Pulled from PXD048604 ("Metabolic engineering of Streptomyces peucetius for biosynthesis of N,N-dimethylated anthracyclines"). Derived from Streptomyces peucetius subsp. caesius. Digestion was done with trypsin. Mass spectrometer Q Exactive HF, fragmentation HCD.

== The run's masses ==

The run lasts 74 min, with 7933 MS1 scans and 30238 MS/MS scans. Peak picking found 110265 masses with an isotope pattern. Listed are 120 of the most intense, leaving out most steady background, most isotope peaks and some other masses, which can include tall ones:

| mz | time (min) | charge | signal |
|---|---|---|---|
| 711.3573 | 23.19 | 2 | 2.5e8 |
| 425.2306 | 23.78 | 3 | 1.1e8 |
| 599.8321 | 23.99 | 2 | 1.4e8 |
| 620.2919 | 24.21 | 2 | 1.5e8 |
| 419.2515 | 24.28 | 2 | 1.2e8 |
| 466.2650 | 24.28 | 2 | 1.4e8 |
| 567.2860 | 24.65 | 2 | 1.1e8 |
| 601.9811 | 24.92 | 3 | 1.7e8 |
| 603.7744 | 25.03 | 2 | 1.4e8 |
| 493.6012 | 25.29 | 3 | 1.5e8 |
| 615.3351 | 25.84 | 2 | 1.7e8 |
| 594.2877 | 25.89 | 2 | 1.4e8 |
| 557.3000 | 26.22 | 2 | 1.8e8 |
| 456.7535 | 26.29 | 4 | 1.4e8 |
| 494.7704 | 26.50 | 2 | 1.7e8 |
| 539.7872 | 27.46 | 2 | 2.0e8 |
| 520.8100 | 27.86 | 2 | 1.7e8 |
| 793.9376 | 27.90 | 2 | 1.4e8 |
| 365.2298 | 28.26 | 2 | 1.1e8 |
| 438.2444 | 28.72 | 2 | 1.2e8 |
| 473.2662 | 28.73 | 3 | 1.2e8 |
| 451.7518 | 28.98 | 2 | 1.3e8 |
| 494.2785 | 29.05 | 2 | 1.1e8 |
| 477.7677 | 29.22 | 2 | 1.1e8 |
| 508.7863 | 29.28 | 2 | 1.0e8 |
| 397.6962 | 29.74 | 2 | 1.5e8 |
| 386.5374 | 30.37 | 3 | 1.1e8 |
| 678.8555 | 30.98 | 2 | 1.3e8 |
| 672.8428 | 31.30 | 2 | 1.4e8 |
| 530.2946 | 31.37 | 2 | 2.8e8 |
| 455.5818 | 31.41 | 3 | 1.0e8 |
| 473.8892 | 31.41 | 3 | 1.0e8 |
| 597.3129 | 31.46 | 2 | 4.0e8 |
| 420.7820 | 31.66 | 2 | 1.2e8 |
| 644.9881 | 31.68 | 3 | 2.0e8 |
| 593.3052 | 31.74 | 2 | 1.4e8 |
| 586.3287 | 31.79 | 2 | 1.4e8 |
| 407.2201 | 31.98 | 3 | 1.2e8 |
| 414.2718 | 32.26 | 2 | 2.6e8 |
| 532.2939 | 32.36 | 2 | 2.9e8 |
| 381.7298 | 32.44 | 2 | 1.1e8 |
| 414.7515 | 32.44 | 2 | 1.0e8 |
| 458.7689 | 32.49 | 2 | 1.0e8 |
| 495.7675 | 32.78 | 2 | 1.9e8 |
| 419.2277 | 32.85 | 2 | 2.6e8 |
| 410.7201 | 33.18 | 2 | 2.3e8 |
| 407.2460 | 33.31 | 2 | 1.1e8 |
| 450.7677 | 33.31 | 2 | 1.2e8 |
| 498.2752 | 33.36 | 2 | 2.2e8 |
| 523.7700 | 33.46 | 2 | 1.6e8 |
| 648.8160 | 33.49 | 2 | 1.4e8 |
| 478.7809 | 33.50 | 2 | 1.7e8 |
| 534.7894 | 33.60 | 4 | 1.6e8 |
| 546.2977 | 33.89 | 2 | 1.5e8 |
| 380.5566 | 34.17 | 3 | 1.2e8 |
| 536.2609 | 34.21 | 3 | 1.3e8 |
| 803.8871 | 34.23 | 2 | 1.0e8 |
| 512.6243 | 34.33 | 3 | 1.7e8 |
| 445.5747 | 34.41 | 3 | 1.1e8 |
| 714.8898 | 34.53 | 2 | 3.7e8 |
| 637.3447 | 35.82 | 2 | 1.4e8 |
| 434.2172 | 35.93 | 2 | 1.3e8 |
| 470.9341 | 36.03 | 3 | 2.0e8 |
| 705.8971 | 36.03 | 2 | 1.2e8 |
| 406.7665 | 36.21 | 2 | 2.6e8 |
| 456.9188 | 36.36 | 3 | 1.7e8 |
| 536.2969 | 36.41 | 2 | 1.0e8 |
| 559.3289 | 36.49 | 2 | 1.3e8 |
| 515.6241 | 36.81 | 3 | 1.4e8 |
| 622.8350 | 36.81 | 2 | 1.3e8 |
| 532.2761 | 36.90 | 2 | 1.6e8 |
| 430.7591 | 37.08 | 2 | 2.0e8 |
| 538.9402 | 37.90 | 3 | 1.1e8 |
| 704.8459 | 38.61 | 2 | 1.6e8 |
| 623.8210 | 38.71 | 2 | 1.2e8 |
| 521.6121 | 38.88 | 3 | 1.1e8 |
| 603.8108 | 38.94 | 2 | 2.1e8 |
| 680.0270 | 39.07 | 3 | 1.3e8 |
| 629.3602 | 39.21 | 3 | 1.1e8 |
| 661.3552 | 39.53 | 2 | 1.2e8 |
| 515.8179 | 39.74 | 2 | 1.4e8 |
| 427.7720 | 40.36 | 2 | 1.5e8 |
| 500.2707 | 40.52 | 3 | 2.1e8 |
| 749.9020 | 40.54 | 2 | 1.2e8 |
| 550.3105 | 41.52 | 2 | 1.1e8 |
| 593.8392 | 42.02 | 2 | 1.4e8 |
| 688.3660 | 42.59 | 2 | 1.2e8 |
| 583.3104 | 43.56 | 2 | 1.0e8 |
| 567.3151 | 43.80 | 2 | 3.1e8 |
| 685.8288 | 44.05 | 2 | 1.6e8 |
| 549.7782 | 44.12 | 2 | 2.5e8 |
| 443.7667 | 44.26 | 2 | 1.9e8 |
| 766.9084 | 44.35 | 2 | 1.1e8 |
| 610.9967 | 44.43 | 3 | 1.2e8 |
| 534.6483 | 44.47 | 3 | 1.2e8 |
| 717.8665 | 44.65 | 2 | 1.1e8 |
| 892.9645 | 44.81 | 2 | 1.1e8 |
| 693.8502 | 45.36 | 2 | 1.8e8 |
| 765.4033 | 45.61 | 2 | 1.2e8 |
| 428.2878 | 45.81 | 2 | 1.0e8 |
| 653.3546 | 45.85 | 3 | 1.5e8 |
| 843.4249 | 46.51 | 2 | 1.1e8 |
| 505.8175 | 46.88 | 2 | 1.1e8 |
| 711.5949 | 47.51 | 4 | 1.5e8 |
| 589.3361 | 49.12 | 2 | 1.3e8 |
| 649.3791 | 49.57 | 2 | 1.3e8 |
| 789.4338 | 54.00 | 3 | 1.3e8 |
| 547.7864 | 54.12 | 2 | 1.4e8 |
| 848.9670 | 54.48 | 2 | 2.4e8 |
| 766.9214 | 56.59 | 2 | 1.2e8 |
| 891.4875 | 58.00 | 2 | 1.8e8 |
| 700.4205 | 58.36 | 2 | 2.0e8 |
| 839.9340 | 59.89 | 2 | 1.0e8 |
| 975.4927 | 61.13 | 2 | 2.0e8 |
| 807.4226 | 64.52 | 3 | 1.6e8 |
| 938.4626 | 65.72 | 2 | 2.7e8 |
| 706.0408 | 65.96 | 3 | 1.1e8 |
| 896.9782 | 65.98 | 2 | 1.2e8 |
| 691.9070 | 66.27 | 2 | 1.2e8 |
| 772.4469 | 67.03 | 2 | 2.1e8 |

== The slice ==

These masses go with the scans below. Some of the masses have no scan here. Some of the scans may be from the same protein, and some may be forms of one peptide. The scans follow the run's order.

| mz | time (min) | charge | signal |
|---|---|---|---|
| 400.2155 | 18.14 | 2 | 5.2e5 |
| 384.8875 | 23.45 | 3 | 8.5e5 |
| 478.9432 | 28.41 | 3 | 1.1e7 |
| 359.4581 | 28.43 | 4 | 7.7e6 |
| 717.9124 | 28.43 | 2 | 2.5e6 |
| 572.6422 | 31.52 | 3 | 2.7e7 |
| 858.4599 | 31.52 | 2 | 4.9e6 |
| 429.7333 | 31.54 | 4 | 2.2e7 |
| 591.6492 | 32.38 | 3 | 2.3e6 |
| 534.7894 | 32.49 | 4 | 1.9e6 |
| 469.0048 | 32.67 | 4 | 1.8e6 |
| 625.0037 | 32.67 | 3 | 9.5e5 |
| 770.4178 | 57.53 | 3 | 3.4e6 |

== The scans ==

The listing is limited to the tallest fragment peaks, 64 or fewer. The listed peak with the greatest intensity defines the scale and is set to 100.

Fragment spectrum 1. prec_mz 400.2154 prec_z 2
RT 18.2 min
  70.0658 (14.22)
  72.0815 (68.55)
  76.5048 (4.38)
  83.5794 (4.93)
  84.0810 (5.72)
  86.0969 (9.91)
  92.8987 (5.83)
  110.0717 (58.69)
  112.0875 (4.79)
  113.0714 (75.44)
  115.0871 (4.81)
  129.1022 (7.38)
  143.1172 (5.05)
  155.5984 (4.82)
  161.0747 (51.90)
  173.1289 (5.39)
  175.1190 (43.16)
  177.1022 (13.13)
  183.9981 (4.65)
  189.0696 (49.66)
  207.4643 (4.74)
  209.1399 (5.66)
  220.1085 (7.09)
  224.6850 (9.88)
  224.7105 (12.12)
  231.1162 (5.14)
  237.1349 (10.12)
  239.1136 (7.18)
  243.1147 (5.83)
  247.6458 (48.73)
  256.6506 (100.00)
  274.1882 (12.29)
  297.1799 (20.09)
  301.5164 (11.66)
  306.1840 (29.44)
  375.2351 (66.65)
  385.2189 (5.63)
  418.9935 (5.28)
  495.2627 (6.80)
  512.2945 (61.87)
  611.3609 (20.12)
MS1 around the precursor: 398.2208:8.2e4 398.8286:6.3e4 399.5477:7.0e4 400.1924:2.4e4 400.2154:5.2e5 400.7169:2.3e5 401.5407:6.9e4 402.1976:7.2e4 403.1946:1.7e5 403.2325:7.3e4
Annotation: immonium V = 72.0815, immonium H = 110.0717, immonium R-NH3 = 112.0875, a2 = 161.0747, y1 = 175.1190, b2 = 189.0696, int(VH-CO) = 209.1399, int(MV) = 231.1162, int(VH) = 237.1349, int(HT) = 239.1136, y4-H2O^2+ = 247.6458, y4^2+ = 256.6506, y2 = 274.1882, y5-H2O^2+ = 297.1799, y5^2+ = 306.1840, y3 = 375.2351, y4-NH3 = 495.2627, y4 = 512.2945, y5 = 611.3609
Best hit: GMVHTVR 99%
Protein: Large ribosomal subunit protein uL30 (rpmD, A0ABY6IDS8)

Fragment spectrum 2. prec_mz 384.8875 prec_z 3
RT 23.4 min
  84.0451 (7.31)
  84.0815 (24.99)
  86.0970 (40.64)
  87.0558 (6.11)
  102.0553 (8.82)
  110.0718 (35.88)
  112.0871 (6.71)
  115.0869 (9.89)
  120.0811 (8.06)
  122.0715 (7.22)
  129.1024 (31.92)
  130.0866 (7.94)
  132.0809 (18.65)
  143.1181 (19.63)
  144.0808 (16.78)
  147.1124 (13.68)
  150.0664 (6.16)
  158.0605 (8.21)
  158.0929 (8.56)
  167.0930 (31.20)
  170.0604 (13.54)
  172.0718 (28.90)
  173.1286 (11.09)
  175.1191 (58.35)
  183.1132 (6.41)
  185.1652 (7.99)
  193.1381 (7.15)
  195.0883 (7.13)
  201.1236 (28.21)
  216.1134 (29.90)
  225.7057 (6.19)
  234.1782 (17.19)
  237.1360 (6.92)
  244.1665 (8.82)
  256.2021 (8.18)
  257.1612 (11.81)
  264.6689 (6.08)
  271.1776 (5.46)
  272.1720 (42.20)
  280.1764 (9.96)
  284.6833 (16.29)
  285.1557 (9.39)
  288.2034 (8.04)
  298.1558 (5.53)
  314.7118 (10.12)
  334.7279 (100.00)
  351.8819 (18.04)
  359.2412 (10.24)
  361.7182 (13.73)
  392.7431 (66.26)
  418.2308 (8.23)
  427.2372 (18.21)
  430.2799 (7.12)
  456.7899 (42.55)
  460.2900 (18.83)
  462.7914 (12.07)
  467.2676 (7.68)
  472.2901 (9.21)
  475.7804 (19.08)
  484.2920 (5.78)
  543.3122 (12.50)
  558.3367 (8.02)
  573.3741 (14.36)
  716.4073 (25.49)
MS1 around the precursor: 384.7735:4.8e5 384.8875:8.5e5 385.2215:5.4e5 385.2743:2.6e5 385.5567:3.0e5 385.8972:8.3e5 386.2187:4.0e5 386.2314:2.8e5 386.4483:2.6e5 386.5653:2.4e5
Annotation: immonium L/I = 86.0970, immonium H = 110.0718, immonium R-NH3 = 112.0871, y1-NH3 = 158.0929, a2 = 173.1286, y1 = 175.1191, b2-H2O = 183.1132, b2 = 201.1236, y2-NH3 = 271.1776, y2 = 288.2034, y3 = 359.2412, y9-H2O^2+ = 418.2308, y9^2+ = 427.2372, y4 = 430.2799, y5-NH3 = 484.2920, y6 = 558.3367, y8 = 716.4073
Best hit: VTVHGTGAAALR 99%

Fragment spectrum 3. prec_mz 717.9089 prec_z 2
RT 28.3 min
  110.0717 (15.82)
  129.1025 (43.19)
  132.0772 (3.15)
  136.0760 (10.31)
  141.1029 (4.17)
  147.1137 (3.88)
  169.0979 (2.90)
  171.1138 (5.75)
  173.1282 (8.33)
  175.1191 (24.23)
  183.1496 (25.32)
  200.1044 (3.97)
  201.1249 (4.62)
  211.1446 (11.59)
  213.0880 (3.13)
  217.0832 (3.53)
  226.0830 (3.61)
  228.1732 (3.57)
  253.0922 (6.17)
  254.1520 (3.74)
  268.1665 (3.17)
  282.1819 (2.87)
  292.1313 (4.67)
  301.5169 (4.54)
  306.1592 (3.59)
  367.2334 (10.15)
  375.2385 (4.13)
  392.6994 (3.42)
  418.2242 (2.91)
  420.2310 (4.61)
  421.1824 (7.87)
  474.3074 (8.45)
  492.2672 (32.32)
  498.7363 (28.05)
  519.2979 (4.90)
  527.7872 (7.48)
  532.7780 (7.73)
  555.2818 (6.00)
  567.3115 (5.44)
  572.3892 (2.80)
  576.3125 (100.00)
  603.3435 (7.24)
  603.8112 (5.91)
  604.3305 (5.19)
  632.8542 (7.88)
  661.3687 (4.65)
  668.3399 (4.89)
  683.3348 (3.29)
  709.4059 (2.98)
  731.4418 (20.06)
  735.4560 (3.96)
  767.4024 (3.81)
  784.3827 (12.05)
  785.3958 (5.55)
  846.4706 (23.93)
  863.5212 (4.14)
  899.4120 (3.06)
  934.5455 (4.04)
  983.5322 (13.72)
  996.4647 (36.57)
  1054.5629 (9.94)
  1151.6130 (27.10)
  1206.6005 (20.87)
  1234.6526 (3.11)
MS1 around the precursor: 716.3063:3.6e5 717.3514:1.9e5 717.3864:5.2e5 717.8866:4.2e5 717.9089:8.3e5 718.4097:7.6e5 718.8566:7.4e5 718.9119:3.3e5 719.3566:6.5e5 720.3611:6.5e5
Annotation: immonium H = 110.0717, int(PA-CO) = 141.1029, int(PA) = 169.0979, b2 = 171.1138, int(VT-CO) = 173.1282, y1 = 175.1191, int(LP-CO) = 183.1496, int(VT) = 201.1249, int(LP) = 211.1446, int(HD) = 253.0922, int(GLP) = 268.1665, int(LPA) = 282.1819, y3 = 375.2385, int(PAHD) = 421.1824, y4 = 474.3074, y8^2+ = 492.2672, y9^2+ = 527.7872, y10-H2O^2+ = 567.3115, y10^2+ = 576.3125, y5 = 603.3435, y11^2+ = 632.8542, y12^2+ = 661.3687, y6 = 731.4418, y7 = 846.4706, y8 = 983.5322, y9 = 1054.5629, y10 = 1151.6130
Best hit: LGLPAHDKEVTVR 99%

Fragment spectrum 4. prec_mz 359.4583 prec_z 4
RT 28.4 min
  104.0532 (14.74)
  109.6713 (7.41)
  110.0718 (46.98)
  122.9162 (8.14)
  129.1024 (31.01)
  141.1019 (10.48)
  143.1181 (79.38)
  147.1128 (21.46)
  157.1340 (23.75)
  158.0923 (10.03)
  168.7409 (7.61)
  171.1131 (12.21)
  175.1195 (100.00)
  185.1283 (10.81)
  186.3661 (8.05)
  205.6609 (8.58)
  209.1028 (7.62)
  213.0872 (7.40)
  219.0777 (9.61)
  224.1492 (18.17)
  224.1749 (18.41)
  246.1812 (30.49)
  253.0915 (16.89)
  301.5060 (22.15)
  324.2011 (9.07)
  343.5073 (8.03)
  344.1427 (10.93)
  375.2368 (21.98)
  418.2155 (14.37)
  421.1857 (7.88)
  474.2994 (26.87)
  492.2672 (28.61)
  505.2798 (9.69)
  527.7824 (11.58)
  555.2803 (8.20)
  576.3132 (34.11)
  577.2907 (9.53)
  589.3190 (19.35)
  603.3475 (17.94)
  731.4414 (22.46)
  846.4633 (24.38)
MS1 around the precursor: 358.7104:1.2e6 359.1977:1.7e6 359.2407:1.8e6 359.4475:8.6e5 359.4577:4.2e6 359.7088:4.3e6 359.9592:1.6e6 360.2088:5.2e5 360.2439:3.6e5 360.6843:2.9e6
Same neutral mass as scan 3, at another charge and at about the same time. Recurring here: that scan's y3, y4, y5, y6, y7, y8^2+, y9^2+ and y10^2+.
Annotation: immonium H = 110.0718, a2 = 143.1181, y1-NH3 = 158.0923, b2 = 171.1131, y1 = 175.1195, int(AH) = 209.1028, int(HD) = 253.0915, y3 = 375.2368, int(PAHD) = 421.1857, y4 = 474.2994, y8^2+ = 492.2672, y9^2+ = 527.7824, y10^2+ = 576.3132, y5 = 603.3475, y6 = 731.4414, y7 = 846.4633
Best hit: LGLPAHDKEVTVR 99%

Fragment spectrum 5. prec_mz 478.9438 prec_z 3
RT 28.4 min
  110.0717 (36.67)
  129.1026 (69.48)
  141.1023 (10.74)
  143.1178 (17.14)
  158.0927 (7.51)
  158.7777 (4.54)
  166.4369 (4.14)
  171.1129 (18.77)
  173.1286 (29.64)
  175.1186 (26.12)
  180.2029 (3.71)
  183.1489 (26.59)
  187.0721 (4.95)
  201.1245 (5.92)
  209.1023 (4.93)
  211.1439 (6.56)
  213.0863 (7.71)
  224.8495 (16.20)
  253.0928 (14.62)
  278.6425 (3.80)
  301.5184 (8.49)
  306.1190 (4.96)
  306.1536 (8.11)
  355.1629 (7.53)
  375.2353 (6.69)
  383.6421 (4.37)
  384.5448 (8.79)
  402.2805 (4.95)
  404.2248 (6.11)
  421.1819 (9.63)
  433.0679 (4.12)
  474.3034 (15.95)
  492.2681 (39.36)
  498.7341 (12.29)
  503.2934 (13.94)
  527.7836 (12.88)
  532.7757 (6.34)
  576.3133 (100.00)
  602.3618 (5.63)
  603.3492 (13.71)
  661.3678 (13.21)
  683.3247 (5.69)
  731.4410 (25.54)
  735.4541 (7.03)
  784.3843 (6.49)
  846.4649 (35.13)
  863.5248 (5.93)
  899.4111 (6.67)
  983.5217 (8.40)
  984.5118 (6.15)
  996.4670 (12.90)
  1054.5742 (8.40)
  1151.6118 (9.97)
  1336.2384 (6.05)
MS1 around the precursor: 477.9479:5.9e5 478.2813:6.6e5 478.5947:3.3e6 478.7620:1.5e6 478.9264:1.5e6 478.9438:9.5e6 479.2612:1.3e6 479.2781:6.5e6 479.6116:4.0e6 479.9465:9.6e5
The same neutral mass as scan 4, at another charge and at about the same time. The peaks in common include that scan's y3, y4, y5, y6, y7, y8^2+, y9^2+ and y10^2+.
Annotation: immonium H = 110.0717, a2 = 143.1178, y1-NH3 = 158.0927, b2 = 171.1129, int(VT-CO) = 173.1286, y1 = 175.1186, int(LP-CO) = 183.1489, int(VT) = 201.1245, int(AH) = 209.1023, int(LP) = 211.1439, int(HD) = 253.0928, int(PAH) = 306.1536, y3 = 375.2353, y10^3+ = 384.5448, int(PAHD) = 421.1819, y4 = 474.3034, y8^2+ = 492.2681, y9^2+ = 527.7836, y10^2+ = 576.3133, y5 = 603.3492, y12^2+ = 661.3678, y6 = 731.4410, y7 = 846.4649, y8 = 983.5217, y9 = 1054.5742, y10 = 1151.6118
Best hit: LGLPAHDKEVTVR 99%

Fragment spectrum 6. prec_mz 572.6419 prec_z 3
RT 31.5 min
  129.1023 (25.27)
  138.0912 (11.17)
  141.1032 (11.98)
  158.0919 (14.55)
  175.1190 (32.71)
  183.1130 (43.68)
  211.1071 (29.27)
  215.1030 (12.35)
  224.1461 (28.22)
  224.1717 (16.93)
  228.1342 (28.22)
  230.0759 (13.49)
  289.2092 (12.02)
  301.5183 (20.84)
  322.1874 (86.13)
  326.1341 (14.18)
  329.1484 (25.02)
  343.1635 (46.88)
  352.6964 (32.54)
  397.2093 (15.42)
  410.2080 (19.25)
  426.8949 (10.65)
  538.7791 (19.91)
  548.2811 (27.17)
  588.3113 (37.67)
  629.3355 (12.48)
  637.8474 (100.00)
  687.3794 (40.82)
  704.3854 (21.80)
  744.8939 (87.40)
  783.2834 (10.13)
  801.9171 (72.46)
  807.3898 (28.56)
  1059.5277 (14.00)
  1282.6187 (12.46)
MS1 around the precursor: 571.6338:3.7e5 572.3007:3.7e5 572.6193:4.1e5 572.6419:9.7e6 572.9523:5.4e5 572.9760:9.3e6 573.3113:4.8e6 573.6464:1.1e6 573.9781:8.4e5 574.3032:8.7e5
Annotation: y1-NH3 = 158.0919, y1 = 175.1190, b2-NH3 = 211.1071, int(DV) = 215.1030, b2 = 228.1342, int(ND) = 230.0759, y2 = 322.1874, b3-NH3 = 326.1341, int(NDV) = 329.1484, b3 = 343.1635, y5^2+ = 352.6964, y6^2+ = 410.2080, y8^2+ = 538.7791, y4 = 548.2811, y9^2+ = 588.3113, y10-NH3^2+ = 629.3355, y10^2+ = 637.8474, y11^2+ = 687.3794, y5 = 704.3854, y12^2+ = 744.8939, y13^2+ = 801.9171, y8-NH3 = 1059.5277
Best hit: LNDVVVKEDRPEFR 99%
Protein: Large ribosomal subunit protein uL30 (rpmD, A0ABY6IDS8)

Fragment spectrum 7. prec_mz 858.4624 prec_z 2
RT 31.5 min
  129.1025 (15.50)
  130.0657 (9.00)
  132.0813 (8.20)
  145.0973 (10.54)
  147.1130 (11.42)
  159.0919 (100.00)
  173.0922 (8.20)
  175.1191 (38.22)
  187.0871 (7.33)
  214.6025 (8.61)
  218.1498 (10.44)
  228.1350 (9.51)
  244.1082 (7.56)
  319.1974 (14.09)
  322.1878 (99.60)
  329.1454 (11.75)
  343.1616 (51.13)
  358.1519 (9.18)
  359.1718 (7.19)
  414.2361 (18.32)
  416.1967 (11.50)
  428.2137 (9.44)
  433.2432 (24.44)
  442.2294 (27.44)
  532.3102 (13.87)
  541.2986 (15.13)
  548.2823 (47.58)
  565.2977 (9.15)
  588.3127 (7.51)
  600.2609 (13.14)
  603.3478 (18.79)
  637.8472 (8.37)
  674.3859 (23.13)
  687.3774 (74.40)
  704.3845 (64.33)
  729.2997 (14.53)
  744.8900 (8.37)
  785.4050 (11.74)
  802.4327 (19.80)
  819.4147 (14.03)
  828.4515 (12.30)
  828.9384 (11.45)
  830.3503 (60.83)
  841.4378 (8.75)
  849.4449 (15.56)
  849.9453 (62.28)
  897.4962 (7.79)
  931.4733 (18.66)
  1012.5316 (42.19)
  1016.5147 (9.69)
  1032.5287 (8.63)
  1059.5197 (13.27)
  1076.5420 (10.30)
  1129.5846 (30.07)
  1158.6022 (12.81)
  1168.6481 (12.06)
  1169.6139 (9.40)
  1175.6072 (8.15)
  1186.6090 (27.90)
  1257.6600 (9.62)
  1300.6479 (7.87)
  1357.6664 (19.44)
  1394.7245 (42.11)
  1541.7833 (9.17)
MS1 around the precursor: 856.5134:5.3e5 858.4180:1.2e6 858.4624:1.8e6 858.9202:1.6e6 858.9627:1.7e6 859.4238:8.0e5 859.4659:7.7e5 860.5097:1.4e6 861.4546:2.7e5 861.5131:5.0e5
Same neutral mass as scan 6, in a different charge state and at about the same time. Shared peaks include scan 6's y1, y2, y4, y5, y9^2+, y10^2+, y11^2+ and y12^2+.
Annotation: y1 = 175.1191, b2 = 228.1350, y2 = 322.1878, int(NDV) = 329.1454, b3 = 343.1616, a4 = 414.2361, int(NDVV) = 428.2137, b4 = 442.2294, b5 = 541.2986, y4 = 548.2823, y9^2+ = 588.3127, y10^2+ = 637.8472, y11^2+ = 687.3774, y5 = 704.3845, y12^2+ = 744.8900, y6 = 819.4147, parent-H2O^2+ = 849.4449, parent-NH3^2+ = 849.9453, b8 = 897.4962, b9 = 1012.5316, y8-NH3 = 1059.5197, y8 = 1076.5420, y9-NH3 = 1158.6022, b10 = 1168.6481, y9 = 1175.6072, y10-NH3 = 1257.6600, b12 = 1394.7245, b13 = 1541.7833
Best hit: LNDVVVKEDRPEFR 99%
Protein: Large ribosomal subunit protein uL30 (rpmD, A0ABY6IDS8)

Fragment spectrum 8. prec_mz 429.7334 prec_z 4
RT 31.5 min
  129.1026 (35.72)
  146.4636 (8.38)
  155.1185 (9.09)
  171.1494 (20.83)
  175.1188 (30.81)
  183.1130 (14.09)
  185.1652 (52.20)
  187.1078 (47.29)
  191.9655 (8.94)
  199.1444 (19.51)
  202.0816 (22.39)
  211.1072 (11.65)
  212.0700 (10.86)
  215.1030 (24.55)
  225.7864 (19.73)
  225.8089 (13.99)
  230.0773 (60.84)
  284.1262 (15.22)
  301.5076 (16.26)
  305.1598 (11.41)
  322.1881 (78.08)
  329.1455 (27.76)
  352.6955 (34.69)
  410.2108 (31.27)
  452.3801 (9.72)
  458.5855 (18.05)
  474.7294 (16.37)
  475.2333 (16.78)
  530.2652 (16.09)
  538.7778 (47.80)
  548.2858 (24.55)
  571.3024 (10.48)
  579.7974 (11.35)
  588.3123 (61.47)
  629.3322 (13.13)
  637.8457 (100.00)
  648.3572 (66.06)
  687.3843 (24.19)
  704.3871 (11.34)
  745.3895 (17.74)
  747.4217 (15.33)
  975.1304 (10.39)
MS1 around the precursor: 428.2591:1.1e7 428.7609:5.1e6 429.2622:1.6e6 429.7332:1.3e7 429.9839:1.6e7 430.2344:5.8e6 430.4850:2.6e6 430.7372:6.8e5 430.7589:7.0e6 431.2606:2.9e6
Same neutral mass as scan 6, at another charge and at about the same time. Shared peaks include that scan's y4, y5, y5^2+, y6^2+, y8^2+, y9^2+, y10^2+ and y11^2+.
Annotation: int(VV-CO) = 171.1494, y1 = 175.1188, int(DV-CO) = 187.1078, int(VV) = 199.1444, int(ND-CO) = 202.0816, b2-NH3 = 211.1072, int(DV) = 215.1030, int(ND) = 230.0773, y2-NH3 = 305.1598, y2 = 322.1881, int(NDV) = 329.1455, y5^2+ = 352.6955, y6^2+ = 410.2108, y11^3+ = 458.5855, y7^2+ = 474.7294, y7^2+ M+1 = 475.2333, y4-H2O = 530.2652, y8^2+ = 538.7778, y4 = 548.2858, y9-NH3^2+ = 579.7974, y9^2+ = 588.3123, y10-NH3^2+ = 629.3322, y10^2+ = 637.8457, y11^2+ = 687.3843, y5 = 704.3871
Best hit: LNDVVVKEDRPEFR 99%
Protein: Large ribosomal subunit protein uL30 (rpmD, A0ABY6IDS8)

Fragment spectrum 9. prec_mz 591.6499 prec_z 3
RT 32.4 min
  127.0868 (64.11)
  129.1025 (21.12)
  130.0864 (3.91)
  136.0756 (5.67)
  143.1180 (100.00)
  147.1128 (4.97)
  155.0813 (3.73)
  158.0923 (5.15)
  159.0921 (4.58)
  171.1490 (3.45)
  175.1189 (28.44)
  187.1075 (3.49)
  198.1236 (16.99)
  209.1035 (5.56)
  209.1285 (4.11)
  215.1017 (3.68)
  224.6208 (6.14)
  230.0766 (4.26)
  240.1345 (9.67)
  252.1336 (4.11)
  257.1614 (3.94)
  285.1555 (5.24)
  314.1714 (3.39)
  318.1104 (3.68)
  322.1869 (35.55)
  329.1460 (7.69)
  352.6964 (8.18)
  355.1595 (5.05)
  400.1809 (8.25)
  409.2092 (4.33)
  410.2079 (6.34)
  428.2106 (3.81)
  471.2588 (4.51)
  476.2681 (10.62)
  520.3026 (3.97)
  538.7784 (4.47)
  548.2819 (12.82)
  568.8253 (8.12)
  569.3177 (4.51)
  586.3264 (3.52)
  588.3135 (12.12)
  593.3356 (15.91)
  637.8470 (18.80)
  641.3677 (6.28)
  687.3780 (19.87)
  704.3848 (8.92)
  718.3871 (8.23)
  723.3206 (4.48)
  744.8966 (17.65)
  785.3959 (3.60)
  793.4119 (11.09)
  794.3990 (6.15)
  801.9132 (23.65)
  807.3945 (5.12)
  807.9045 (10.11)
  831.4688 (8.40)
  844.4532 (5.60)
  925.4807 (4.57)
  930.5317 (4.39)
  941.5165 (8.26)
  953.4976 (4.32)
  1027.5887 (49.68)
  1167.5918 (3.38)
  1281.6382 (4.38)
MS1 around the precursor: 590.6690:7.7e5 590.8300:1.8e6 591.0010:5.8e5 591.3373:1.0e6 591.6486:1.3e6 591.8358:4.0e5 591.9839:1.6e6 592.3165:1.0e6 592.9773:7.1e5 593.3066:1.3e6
Against scan 7, the neutral mass is about 57.02 Da heavier. Recurring here: that scan's y1, y2, y4, y5, y9^2+, y10^2+, y11^2+ and y12^2+. Moved by the same mass: scan 7's b2 to 285.1555, b3 to 400.1809.
Annotation: a1 = 143.1180, y1-NH3 = 158.0923, y1 = 175.1189, int(DV-CO) = 187.1075, int(DV) = 215.1017, int(ND) = 230.0766, a2 = 257.1614, b2 = 285.1555, int(DVV) = 314.1714, y2 = 322.1869, int(NDV) = 329.1460, y5^2+ = 352.6964, b3 = 400.1809, y6^2+ = 410.2079, int(NDVV) = 428.2106, y8^2+ = 538.7784, y4 = 548.2819, y9^2+ = 588.3135, y10^2+ = 637.8470, y11^2+ = 687.3780, y5 = 704.3848, y12^2+ = 744.8966, y13-NH3^2+ = 793.4119, y13^2+ = 801.9132
Best hit: [Carbamidomethyl]-LNDVVVKEDRPEFR 90%
Protein: Large ribosomal subunit protein uL30 (rpmD, A0ABY6IDS8)

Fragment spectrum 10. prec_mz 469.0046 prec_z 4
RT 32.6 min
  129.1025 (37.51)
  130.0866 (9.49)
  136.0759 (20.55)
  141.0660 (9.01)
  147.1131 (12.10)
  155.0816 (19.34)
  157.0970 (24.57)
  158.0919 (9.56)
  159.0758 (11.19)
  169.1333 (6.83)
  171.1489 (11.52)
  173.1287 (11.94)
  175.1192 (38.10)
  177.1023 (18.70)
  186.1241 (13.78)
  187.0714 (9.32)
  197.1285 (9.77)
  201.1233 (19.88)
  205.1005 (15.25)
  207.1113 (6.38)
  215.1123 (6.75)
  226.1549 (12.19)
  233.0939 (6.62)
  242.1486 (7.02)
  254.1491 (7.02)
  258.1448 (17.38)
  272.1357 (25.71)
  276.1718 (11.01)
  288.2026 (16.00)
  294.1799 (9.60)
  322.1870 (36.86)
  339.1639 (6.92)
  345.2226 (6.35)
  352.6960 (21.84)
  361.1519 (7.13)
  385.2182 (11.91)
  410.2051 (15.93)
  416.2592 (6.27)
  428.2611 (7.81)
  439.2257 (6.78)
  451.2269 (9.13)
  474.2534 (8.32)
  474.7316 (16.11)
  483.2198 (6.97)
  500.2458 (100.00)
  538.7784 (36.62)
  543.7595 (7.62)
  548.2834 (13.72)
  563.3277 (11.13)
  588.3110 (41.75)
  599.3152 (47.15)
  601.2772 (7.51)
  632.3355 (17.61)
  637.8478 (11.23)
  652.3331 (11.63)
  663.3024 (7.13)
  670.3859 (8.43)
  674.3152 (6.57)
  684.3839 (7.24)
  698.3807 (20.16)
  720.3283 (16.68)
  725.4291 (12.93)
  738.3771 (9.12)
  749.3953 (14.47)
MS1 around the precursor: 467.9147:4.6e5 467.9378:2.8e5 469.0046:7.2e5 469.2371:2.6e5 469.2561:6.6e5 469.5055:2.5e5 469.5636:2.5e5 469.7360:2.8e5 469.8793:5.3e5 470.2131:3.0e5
Against scan 9, the neutral mass is about 100.06 Da heavier. The peaks in common include scan 9's y1, y2, y4, y5^2+, y6^2+, y8^2+, y9^2+ and y10^2+. Shifted by that mass: that scan's b2 to 385.2182 (b3 here), b3 to 500.2458 (b4 here).
Annotation: y1-NH3 = 158.0919, y1 = 175.1192, int(KE) = 258.1448, int(DR) = 272.1357, y2 = 322.1870, y5^2+ = 352.6960, b3 = 385.2182, y6^2+ = 410.2051, y3 = 451.2269, y7^2+ = 474.7316, b4-NH3 = 483.2198, b4 = 500.2458, y8^2+ = 538.7784, y4 = 548.2834, y9^2+ = 588.3110, b5 = 599.3152, y10^2+ = 637.8478, a6 = 670.3859, b6 = 698.3807
Best hit: RLN[Deamidated]DVVVKEDRPEFR 90%
Protein: Large ribosomal subunit protein uL30 (rpmD, A0ABY6IDS8)

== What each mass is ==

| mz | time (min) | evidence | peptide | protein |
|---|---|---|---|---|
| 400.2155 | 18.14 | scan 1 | GMVHTVR | rpmD |
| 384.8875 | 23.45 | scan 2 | VTVHGTGAAALR | - |
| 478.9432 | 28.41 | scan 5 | LGLPAHDKEVTVR | - |
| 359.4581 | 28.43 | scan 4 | LGLPAHDKEVTVR | - |
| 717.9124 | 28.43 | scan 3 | LGLPAHDKEVTVR | - |
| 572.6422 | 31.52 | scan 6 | LNDVVVKEDRPEFR | rpmD |
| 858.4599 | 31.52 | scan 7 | LNDVVVKEDRPEFR | rpmD |
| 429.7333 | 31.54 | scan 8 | LNDVVVKEDRPEFR | rpmD |
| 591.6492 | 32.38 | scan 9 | [Carbamidomethyl]-LNDVVVKEDRPEFR | rpmD |
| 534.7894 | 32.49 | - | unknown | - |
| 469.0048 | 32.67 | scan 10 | RLN[Deamidated]DVVVKEDRPEFR | rpmD |
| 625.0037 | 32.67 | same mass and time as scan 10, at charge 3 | RLN[Deamidated]DVVVKEDRPEFR | rpmD |
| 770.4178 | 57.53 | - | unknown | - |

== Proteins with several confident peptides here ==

- Scans 1, 6, 7, 8, 9 and 10: 3 peptides of Large ribosomal subunit protein uL30 (rpmD, A0ABY6IDS8). These scans cover residues 30-51 of its 60 residues.